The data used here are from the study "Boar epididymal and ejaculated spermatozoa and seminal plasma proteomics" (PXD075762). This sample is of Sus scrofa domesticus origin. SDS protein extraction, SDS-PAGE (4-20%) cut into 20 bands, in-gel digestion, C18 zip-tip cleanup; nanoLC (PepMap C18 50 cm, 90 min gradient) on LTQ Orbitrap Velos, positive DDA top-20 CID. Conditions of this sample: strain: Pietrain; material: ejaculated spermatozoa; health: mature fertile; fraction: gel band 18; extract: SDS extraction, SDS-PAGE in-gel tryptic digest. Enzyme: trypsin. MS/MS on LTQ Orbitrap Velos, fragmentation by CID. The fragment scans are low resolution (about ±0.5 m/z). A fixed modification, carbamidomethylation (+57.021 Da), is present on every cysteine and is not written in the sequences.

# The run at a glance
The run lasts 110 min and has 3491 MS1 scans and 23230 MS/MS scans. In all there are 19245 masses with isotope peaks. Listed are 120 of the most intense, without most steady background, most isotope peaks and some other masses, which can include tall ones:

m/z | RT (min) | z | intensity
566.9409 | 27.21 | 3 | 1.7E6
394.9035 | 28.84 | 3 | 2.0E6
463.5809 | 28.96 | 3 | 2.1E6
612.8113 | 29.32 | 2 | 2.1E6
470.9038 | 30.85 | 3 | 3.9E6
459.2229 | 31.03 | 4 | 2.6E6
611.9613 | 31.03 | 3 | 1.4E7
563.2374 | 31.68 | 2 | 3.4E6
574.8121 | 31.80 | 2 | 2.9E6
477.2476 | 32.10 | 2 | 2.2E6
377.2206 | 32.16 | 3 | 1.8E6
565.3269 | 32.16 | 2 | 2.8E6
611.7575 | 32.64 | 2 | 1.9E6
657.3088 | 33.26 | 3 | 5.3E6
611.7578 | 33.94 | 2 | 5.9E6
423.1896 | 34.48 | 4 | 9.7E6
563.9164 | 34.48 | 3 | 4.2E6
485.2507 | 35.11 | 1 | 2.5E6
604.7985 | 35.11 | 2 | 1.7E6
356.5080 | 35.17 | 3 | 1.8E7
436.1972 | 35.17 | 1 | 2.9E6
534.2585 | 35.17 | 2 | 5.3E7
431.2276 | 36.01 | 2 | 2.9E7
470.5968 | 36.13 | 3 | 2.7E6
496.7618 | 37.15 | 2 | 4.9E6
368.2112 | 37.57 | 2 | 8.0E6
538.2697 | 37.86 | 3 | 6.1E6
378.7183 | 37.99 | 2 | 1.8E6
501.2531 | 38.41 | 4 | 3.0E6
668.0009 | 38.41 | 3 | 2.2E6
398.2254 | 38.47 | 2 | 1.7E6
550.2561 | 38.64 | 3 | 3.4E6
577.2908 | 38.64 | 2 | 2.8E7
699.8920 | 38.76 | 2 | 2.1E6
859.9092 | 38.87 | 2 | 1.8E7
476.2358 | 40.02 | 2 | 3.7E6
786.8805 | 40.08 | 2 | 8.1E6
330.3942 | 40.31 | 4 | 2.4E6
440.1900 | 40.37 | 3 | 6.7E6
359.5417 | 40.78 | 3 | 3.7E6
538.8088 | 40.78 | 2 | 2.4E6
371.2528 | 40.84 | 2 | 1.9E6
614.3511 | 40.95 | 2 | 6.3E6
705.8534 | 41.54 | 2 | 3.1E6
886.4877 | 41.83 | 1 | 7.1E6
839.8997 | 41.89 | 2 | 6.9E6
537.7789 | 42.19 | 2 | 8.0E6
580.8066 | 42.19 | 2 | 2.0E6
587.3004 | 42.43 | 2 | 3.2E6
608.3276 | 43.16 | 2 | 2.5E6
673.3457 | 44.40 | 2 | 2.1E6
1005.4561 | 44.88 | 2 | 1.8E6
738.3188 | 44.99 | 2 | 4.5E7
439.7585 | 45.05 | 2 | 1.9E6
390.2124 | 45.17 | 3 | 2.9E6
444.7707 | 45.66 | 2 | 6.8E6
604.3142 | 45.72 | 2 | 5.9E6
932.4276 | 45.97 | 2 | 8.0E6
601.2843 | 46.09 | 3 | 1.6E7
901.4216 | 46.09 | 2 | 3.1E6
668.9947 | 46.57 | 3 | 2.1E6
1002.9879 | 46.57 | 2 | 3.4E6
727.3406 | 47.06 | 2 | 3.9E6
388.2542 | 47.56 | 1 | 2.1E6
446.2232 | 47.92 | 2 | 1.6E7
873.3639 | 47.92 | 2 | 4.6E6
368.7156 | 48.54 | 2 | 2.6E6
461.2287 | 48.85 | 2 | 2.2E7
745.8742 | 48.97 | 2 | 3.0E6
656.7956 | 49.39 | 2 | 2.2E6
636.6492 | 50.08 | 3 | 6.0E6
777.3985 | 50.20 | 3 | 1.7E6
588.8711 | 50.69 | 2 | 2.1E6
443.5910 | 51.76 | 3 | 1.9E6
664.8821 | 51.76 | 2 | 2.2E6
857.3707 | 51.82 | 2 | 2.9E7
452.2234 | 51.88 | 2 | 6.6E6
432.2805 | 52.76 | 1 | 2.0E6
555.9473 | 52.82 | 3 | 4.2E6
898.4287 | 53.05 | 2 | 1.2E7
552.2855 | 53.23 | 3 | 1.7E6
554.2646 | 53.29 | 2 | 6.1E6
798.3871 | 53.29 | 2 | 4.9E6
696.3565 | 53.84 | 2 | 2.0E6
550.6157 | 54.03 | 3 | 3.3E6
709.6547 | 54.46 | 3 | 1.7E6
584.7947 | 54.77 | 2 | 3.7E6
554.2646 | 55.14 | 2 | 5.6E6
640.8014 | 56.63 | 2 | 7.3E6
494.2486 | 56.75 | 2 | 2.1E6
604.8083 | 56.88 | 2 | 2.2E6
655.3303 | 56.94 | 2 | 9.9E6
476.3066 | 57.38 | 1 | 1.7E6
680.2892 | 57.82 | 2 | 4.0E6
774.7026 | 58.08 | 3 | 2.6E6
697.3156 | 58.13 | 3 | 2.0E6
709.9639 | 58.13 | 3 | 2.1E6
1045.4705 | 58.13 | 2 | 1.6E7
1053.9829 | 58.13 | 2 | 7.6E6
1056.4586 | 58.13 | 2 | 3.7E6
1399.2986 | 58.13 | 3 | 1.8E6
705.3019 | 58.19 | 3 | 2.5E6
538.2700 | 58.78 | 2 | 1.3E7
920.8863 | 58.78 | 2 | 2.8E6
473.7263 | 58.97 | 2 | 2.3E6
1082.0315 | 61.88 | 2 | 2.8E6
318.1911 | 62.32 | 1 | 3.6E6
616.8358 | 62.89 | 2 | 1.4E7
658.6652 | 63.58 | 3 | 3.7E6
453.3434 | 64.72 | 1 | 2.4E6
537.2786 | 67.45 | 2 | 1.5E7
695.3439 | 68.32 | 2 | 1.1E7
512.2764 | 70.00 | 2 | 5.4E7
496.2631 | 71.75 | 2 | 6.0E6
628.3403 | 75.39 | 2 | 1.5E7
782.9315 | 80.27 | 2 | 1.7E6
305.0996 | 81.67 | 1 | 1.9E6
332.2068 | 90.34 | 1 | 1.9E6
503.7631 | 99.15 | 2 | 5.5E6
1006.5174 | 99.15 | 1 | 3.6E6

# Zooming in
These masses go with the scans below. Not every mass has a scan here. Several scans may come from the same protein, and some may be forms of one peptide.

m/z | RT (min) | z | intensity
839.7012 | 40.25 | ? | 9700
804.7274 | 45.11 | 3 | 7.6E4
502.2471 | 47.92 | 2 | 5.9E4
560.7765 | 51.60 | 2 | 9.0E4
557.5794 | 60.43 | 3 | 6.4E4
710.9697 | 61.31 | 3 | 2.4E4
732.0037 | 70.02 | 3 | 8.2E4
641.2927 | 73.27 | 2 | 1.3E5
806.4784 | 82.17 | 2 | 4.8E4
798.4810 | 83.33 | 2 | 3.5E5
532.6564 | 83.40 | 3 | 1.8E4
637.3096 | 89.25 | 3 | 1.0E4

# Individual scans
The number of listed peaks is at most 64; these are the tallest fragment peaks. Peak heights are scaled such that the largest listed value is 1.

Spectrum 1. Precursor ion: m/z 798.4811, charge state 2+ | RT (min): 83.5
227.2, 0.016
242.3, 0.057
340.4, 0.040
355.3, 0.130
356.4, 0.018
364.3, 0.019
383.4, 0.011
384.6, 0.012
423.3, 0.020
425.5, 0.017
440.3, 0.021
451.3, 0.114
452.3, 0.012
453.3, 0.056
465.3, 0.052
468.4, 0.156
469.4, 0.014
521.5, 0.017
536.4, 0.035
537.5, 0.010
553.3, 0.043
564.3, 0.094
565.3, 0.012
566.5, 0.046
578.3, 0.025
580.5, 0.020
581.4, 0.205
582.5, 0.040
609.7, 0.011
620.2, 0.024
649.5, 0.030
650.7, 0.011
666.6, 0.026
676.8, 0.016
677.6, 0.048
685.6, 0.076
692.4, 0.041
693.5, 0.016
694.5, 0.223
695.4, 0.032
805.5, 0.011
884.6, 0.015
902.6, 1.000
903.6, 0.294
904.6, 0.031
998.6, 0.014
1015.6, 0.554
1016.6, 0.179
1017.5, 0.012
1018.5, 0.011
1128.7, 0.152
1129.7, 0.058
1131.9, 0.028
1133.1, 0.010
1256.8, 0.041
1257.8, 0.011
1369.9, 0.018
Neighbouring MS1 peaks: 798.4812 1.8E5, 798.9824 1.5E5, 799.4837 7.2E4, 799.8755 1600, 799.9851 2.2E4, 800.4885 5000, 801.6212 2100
Best hit: IILQILPLNLTCGK
Confidence: 99%
Protein: Carbohydrate-binding protein AQN-3 (P24020)
Labelled peaks: 340.4 b(3) | 364.3 y(3) | 440.3 a(4) | 451.3 b(4)-NH3 | 452.3 b(4)-NH3 isotope | 465.3 y(4) | 468.4 b(4) | 469.4 b(4) isotope | 578.3 y(5) | 581.4 b(5) | 582.5 b(5) isotope | 666.6 a(6) | 677.6 b(6)-NH3 | 685.6 y(12)^2 | 692.4 y(6) | 693.5 y(6) isotope | 694.5 b(6) | 695.4 b(6) isotope | 902.6 y(8) | 903.6 y(8) isotope | 1015.6 y(9) | 1016.6 y(9) isotope | 1128.7 y(10) | 1129.7 y(10) isotope | 1131.9 b(10) | 1133.1 b(10) isotope | 1256.8 y(11) | 1257.8 y(11) isotope

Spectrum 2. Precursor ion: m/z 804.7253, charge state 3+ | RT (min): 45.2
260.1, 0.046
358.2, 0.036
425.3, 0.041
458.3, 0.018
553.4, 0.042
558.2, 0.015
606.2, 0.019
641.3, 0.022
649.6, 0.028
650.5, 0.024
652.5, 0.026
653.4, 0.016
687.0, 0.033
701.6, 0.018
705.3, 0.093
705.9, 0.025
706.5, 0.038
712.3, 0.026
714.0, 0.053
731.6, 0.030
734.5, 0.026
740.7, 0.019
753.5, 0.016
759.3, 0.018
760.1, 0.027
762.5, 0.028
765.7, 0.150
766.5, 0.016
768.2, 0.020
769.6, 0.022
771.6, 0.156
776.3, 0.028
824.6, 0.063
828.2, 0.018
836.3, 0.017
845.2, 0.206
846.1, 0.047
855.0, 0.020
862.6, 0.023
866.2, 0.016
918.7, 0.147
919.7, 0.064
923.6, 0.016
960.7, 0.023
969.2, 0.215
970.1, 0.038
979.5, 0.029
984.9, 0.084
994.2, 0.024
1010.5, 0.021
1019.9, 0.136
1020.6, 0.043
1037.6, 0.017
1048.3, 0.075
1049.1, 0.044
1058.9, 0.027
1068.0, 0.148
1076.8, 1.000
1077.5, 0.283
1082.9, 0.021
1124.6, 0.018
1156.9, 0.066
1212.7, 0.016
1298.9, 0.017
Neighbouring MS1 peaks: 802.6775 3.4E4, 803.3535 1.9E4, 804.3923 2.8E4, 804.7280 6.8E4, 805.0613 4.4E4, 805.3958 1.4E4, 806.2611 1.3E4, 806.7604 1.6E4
Best hit: VCGGTTFVYQSSSNVATVKYSR with an M+1 precursor
Confidence: 90%
Protein: a variant or close relative of Carbohydrate-binding protein AQN-3 (P24020)
Labelled peaks: 260.1 b(2) | 425.3 y(3) | 553.4 y(4) | 652.5 y(5) | 705.3 b(7)-H2O or y(13)-H2O^2 | 714.0 y(13)^2 | 771.6 y(21)^3 | 824.6 y(7) | 845.2 y(15)^2 | 918.7 y(16)^2 | 969.2 y(17)^2 | 984.9 b(19)-H2O^2 | 994.2 b(19)^2 | 1019.9 y(18)^2 | 1020.6 y(9)-NH3 | 1048.3 y(19)^2 | 1068.0 y(20)-H2O^2 or y(20)-NH3^2 | 1076.8 y(20)^2 | 1156.9 y(21)^2

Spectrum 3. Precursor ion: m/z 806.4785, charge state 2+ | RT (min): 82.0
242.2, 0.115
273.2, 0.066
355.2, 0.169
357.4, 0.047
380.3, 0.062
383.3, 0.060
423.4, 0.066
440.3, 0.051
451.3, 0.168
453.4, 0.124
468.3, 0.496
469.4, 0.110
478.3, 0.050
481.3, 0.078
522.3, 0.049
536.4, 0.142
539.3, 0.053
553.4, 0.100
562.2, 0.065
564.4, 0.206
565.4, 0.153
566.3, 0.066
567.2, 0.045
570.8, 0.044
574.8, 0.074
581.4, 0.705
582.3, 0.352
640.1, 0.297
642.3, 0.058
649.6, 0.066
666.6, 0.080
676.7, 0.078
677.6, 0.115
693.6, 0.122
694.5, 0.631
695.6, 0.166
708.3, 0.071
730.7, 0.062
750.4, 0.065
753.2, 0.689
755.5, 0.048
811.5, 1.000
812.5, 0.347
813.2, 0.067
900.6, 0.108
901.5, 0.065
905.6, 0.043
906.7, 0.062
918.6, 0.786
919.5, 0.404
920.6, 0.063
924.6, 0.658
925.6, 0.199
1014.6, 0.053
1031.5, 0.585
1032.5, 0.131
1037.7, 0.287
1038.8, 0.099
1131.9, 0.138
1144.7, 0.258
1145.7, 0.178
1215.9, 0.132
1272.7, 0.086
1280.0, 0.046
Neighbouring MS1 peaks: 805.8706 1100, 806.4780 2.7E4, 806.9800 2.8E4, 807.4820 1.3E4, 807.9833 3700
Best hit: unidentified

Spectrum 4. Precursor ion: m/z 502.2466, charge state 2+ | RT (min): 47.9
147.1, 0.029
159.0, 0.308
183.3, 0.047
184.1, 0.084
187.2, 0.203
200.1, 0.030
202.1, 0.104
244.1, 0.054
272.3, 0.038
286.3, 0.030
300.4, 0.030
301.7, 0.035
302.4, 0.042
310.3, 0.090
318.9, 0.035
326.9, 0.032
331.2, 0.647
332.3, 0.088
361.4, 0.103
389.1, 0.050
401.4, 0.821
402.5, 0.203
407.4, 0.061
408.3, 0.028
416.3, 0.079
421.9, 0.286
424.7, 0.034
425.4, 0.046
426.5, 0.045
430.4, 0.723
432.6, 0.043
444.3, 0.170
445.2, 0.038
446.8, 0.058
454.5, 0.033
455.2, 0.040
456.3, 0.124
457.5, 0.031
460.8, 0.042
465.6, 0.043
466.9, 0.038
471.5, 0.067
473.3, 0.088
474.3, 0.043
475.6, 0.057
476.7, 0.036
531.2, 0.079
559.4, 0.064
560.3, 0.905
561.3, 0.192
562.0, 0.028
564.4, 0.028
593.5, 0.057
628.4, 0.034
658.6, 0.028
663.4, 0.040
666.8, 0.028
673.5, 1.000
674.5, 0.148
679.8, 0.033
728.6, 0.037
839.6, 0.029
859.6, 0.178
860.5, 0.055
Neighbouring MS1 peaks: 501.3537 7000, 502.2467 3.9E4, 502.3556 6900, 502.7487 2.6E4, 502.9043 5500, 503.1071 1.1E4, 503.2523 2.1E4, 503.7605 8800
Best hit: SGWISYYK
Confidence: 99%
Protein: Carbohydrate-binding protein AQN-3 (P24020) (or a close relative)
Labelled peaks: 147.1 y(1) | 159.0 imm(W) | 310.3 y(2) | 331.2 b(3) | 416.3 a(4) | 430.4 y(6)^2 | 444.3 b(4) | 445.2 b(4) isotope | 456.3 y(3)-NH3 | 457.5 y(3)-NH3 isotope | 473.3 y(3) | 531.2 b(5) | 560.3 y(4) | 561.3 y(4) isotope | 673.5 y(5) | 674.5 y(5) isotope | 859.6 y(6) | 860.5 y(6) isotope

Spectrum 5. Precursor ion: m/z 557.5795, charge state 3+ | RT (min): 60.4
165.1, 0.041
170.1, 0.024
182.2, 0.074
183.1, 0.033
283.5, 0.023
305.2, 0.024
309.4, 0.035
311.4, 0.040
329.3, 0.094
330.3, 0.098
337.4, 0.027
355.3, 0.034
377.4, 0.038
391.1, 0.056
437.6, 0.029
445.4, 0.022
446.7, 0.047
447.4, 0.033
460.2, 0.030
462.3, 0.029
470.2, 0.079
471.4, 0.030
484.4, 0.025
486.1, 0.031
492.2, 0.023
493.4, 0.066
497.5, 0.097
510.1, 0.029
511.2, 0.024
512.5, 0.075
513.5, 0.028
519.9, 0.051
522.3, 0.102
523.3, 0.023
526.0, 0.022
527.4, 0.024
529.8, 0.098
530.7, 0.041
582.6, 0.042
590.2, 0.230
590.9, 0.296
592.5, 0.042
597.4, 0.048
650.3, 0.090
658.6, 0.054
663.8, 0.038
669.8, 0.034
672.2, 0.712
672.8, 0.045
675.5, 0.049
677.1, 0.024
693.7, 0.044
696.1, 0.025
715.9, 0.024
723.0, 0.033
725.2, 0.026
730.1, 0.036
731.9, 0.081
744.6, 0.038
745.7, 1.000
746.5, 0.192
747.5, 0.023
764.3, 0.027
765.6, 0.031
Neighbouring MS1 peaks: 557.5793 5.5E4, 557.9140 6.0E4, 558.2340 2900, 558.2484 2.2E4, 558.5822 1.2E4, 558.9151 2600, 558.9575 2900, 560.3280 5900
Best hit: DSHHPASSFNVYFY
Confidence: 80%
Protein: Carbohydrate-binding protein AQN-3 (P24020), if the peptide is right
Labelled peaks: 329.3 y(2) | 492.2 y(3) | 497.5 b(13)^3 | 590.2 b(11)^2 | 672.2 b(12)^2 | 745.7 b(13)^2

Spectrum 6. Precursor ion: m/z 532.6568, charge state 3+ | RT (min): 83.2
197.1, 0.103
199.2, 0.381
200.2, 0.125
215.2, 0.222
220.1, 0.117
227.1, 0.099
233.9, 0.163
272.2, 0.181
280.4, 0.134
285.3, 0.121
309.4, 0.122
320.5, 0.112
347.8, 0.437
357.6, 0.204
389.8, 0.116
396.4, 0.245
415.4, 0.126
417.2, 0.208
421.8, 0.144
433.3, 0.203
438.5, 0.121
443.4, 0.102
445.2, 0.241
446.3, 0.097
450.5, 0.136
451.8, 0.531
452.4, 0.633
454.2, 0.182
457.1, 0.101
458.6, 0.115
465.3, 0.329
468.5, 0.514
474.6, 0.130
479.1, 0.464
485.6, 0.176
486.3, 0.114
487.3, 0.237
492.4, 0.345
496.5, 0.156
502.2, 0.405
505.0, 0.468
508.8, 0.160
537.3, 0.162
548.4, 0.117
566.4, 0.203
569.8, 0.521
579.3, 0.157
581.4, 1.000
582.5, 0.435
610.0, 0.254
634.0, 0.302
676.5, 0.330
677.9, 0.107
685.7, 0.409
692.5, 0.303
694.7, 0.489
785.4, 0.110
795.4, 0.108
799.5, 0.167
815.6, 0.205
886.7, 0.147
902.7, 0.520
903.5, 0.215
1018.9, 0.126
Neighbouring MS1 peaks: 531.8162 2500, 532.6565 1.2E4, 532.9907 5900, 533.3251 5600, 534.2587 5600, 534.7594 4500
Same neutral mass as scan 1, at another charge and at about the same time. Recurring here: that scan's b(4), b(5), b(6), y(4), y(6), y(8) and y(12)^2.
Best hit: IILQILPLNLTCGK
Confidence: 99%
Protein: Carbohydrate-binding protein AQN-3 (P24020)
Labelled peaks: 199.2 a(2) | 396.4 b(7)^2 | 450.5 b(4)-H2O | 451.8 y(8)^2 | 465.3 y(4) | 468.5 b(4) | 566.4 b(10)^2 | 581.4 b(5) | 582.5 b(5) isotope | 685.7 y(12)^2 | 692.5 y(6) | 694.7 b(6) | 902.7 y(8) | 903.5 y(8) isotope | 1018.9 b(9)

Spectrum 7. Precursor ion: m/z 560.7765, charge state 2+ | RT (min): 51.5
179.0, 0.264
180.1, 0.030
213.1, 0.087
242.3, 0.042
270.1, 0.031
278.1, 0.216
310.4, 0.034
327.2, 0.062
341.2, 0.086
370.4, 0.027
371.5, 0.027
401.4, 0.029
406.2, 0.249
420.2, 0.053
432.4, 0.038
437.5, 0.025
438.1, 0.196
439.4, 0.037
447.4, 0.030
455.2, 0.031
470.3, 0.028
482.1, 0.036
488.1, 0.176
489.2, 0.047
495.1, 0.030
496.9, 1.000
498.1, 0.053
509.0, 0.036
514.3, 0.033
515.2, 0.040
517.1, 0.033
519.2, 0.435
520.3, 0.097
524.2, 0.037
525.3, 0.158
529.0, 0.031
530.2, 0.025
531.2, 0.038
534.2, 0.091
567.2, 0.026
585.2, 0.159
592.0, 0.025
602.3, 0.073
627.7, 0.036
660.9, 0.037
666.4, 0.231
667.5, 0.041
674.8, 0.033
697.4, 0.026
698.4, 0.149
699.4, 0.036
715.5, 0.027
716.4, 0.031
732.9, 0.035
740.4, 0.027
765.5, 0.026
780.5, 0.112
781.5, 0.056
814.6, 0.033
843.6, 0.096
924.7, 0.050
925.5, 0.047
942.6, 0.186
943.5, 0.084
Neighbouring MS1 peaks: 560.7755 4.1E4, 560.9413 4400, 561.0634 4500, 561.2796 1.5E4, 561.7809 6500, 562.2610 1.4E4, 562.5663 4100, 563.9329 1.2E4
Best hit: AGPDNFLKVC
Confidence: 99%
Protein: Carbohydrate-binding protein AQN-3 (P24020) (or a close relative)
Labelled peaks: 179.0 y(1) | 278.1 y(2) | 341.2 b(4) | 406.2 y(3) | 438.1 b(5)-NH3 | 455.2 b(5) | 496.9 y(8)^2 | 519.2 y(4) | 520.3 y(4) isotope | 525.3 y(9)^2 | 585.2 b(6)-NH3 | 602.3 b(6) | 666.4 y(5) | 667.5 y(5) isotope | 697.4 b(7)-H2O | 698.4 b(7)-NH3 | 699.4 b(7)-NH3 isotope | 715.5 b(7) | 780.5 y(6) | 781.5 y(6) isotope | 843.6 b(8) | 942.6 b(9) | 943.5 b(9) isotope

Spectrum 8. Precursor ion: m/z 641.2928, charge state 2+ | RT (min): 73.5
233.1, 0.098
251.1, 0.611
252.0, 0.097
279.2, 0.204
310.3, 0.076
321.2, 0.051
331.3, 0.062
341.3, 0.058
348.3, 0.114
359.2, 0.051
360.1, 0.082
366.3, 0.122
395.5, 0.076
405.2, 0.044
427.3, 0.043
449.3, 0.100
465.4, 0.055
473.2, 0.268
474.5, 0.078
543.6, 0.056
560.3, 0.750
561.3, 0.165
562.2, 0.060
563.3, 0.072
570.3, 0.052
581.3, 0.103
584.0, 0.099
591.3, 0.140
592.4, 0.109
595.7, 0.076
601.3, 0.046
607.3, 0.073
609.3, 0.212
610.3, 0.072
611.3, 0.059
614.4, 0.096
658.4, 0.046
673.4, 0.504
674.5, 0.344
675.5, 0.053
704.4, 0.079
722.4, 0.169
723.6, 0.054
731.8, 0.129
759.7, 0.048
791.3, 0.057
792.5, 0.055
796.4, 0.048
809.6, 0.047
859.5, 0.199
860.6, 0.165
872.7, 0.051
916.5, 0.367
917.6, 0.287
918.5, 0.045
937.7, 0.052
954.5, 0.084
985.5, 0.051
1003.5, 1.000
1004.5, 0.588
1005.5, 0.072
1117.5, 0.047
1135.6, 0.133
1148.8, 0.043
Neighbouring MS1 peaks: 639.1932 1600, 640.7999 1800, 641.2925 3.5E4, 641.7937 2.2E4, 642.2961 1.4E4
Compared with scan 4, this peptide measures about 278.09 Da heavier. Shared peaks include scan 4's y(2), y(3), y(4), y(5) and y(6). Shifted by that mass: that scan's b(3) to 609.3 (b(5) here), b(4) to 722.4 (b(6) here), b(5) to 809.6 (b(7) here).
Best hit: N(+0.98)YSGWISYYK
Confidence: 98%
Protein: Carbohydrate-binding protein AQN-3 (P24020) (or a close relative)
Labelled peaks: 251.1 a(2) | 279.2 b(2) | 310.3 y(2) | 348.3 b(3)-H2O | 366.3 b(3) | 405.2 b(4)-H2O | 473.2 y(3) | 560.3 y(4) | 561.3 y(4) isotope | 581.3 a(5) | 584.0 y(9)^2 | 591.3 b(5)-H2O | 609.3 b(5) | 610.3 b(5) isotope | 673.4 y(5) | 704.4 b(6)-H2O | 722.4 b(6) | 723.6 b(6) isotope | 791.3 b(7)-H2O | 809.6 b(7) | 859.5 y(6) | 916.5 y(7) | 954.5 b(8)-H2O | 985.5 y(8)-H2O | 1003.5 y(8) | 1004.5 y(8) isotope | 1117.5 b(9)-H2O | 1135.6 b(9)

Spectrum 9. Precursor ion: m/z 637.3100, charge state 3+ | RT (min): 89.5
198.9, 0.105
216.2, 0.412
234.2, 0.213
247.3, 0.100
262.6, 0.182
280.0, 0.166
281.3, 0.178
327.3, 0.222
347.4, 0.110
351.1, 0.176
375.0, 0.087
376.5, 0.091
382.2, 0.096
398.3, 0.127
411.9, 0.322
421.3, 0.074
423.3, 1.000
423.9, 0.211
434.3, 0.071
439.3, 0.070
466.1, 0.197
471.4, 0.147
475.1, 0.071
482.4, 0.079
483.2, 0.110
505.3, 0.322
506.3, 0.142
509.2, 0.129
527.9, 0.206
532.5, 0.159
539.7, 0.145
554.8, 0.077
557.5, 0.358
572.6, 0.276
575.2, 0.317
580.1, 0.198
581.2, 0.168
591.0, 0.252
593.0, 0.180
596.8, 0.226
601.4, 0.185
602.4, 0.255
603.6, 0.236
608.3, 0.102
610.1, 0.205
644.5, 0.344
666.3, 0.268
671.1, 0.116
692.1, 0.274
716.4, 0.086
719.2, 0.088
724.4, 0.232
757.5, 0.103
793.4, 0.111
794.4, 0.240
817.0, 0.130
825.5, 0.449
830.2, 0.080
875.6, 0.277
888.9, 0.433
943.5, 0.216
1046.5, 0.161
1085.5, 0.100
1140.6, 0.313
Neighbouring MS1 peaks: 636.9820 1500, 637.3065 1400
Best hit: unknown

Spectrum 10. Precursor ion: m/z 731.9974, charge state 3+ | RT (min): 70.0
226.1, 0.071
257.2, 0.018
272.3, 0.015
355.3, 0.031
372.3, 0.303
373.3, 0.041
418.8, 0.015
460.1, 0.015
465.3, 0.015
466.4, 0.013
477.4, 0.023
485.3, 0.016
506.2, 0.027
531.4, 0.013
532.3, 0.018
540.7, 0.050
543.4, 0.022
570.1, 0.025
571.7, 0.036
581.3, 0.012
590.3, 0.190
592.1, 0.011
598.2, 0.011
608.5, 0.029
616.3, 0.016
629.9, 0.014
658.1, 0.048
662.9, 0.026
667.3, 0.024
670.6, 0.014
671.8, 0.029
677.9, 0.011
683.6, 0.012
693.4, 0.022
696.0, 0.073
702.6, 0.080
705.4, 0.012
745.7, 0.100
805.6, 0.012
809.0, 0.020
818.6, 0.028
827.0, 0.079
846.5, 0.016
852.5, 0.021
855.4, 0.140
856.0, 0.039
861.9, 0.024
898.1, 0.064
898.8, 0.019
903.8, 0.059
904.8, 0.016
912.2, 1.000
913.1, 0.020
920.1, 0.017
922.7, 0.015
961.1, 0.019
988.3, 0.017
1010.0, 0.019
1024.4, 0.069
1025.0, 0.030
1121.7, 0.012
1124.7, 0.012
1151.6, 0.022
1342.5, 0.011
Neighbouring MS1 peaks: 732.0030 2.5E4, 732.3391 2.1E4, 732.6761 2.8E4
Best hit: DSHHPASSFNVYFYGIPQGA
Confidence: 90%
Protein: Carbohydrate-binding protein AQN-3 (P24020)
Labelled peaks: 372.3 y(4) | 373.3 y(4) isotope | 477.4 b(4) | 540.7 b(10)^2 | 590.3 b(11)^2 | 662.9 b(12)-H2O^2 | 671.8 b(12)^2 | 745.7 b(13)^2 | 827.0 b(14)^2 | 852.5 y(8) | 855.4 b(15)^2 | 912.2 b(16)^2 | 1024.4 b(18)^2

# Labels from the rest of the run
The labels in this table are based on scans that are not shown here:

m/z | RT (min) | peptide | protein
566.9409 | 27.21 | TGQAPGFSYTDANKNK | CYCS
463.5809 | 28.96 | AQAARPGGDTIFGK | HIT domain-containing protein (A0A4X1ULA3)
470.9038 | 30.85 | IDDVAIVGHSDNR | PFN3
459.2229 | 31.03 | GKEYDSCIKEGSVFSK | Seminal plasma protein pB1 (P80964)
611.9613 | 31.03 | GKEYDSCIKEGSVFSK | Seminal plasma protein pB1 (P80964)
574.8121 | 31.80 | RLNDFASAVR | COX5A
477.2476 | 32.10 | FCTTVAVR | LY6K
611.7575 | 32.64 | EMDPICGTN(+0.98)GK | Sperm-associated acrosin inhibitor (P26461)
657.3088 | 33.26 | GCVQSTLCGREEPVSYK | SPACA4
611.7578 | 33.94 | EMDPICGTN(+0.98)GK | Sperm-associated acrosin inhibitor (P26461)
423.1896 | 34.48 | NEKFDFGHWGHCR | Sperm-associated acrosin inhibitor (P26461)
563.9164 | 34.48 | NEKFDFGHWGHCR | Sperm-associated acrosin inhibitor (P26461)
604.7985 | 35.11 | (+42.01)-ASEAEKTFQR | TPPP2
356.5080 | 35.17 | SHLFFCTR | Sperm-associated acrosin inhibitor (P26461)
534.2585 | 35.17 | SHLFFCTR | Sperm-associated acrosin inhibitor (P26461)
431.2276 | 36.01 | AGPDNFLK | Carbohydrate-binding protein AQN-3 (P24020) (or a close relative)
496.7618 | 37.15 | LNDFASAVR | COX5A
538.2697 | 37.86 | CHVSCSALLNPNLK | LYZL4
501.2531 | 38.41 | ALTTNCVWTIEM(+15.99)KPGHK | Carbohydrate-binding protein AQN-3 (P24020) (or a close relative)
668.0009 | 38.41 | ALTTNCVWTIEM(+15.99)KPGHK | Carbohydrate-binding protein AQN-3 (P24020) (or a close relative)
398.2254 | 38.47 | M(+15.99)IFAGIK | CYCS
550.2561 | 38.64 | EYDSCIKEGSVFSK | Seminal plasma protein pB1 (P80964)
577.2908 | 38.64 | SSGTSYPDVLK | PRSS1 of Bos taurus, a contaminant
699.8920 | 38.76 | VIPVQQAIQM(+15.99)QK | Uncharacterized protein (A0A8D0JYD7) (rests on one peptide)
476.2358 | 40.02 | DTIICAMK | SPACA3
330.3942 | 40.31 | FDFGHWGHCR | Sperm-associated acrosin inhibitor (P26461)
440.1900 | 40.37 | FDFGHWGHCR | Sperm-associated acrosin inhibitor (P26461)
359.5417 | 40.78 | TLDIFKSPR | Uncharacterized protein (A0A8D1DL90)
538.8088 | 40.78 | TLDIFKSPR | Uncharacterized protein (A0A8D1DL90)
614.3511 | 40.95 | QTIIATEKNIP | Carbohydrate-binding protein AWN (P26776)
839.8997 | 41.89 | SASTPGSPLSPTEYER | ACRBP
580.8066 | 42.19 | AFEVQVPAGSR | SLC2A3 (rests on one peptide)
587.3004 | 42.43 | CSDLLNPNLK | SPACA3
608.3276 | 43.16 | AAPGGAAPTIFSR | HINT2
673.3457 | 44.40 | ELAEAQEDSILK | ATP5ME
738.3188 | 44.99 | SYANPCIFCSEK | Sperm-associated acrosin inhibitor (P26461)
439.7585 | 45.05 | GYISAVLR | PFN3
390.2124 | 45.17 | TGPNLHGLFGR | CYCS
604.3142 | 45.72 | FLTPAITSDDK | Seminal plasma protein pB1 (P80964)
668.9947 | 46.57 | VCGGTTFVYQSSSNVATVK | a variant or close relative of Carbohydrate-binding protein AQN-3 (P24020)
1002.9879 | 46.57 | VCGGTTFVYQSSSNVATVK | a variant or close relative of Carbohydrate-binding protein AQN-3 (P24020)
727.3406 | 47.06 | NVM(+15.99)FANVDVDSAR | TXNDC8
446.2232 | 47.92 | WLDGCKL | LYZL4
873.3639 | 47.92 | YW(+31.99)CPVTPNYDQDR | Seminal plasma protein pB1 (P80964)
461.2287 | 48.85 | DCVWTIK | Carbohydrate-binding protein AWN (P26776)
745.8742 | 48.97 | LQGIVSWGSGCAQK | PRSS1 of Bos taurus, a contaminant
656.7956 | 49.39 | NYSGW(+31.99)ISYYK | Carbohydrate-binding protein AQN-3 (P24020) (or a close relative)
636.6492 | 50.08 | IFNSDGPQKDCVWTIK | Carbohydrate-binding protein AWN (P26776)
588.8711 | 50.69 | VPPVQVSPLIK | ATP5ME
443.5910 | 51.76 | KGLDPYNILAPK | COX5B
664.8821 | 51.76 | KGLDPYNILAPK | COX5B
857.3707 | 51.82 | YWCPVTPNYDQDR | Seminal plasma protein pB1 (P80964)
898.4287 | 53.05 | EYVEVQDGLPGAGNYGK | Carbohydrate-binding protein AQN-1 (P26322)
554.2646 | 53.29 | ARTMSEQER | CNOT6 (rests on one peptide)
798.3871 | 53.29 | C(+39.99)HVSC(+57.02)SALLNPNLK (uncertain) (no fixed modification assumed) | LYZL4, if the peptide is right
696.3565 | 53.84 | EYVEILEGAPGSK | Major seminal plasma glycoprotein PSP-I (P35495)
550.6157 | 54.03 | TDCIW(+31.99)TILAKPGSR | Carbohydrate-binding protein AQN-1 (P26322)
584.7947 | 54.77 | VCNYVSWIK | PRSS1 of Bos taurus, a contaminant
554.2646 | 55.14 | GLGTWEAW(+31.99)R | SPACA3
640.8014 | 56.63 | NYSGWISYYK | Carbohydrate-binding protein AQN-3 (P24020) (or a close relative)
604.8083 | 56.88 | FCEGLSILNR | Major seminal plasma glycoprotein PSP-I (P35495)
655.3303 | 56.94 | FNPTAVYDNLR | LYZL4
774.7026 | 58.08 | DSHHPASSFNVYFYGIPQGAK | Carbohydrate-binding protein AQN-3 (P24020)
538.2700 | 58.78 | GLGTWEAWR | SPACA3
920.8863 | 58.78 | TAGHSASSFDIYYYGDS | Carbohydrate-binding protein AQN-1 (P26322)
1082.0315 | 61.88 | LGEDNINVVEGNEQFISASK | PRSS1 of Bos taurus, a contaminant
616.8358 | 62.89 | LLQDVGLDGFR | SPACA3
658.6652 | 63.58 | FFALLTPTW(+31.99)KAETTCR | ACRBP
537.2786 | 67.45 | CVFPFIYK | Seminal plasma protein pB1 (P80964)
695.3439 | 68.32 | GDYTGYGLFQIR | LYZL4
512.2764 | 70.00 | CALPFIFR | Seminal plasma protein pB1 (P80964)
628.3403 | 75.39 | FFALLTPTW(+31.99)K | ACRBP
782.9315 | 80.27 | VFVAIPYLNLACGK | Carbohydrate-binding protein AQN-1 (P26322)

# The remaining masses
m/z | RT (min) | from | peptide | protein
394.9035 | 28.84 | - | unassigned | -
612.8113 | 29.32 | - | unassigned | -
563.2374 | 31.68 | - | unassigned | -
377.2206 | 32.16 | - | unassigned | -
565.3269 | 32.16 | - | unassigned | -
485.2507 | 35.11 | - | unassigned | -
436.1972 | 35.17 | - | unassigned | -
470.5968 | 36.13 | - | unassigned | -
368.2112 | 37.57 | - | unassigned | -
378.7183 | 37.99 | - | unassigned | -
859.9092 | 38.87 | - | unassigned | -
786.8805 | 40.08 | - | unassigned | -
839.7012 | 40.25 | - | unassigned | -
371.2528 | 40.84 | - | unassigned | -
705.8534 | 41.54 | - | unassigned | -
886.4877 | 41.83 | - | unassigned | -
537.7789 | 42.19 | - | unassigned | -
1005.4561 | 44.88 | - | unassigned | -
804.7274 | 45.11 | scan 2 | VCGGTTFVYQSSSNVATVKYSR with an M+1 precursor | a variant or close relative of Carbohydrate-binding protein AQN-3 (P24020)
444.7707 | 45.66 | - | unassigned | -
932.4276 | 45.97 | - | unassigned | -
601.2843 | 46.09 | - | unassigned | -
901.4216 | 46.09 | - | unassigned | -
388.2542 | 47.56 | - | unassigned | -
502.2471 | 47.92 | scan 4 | SGWISYYK | Carbohydrate-binding protein AQN-3 (P24020) (or a close relative)
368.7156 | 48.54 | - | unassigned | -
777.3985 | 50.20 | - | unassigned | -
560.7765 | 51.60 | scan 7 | AGPDNFLKVC | Carbohydrate-binding protein AQN-3 (P24020) (or a close relative)
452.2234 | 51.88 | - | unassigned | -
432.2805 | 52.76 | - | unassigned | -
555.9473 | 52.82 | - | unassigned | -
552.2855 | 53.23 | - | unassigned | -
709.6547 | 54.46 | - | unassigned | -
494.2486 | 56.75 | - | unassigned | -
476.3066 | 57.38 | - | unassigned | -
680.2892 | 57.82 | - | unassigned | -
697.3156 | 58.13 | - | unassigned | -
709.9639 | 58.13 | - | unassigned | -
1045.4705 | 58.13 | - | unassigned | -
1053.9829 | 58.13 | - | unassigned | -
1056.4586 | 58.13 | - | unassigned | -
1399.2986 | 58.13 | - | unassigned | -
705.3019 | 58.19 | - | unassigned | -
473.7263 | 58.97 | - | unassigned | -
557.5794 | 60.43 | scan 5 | DSHHPASSFNVYFY (uncertain) | Carbohydrate-binding protein AQN-3 (P24020), if the peptide is right
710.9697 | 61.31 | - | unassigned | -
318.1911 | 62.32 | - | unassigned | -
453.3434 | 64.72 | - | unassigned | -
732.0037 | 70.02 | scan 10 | DSHHPASSFNVYFYGIPQGA | Carbohydrate-binding protein AQN-3 (P24020)
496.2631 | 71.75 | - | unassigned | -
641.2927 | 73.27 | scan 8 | N(+0.98)YSGWISYYK | Carbohydrate-binding protein AQN-3 (P24020) (or a close relative)
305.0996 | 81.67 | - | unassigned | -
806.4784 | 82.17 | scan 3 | unassigned | -
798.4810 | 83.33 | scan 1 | IILQILPLNLTCGK | Carbohydrate-binding protein AQN-3 (P24020)
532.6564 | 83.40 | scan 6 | IILQILPLNLTCGK | Carbohydrate-binding protein AQN-3 (P24020)
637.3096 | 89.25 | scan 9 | unassigned | -
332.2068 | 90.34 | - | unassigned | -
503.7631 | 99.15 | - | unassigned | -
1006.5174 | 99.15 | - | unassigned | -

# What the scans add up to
- Scans 1, 2, 4, 6, 7, 8 and 10: 6 peptides of Carbohydrate-binding protein AQN-3 (P24020) or of its close relatives. Scan 5 may belong here too.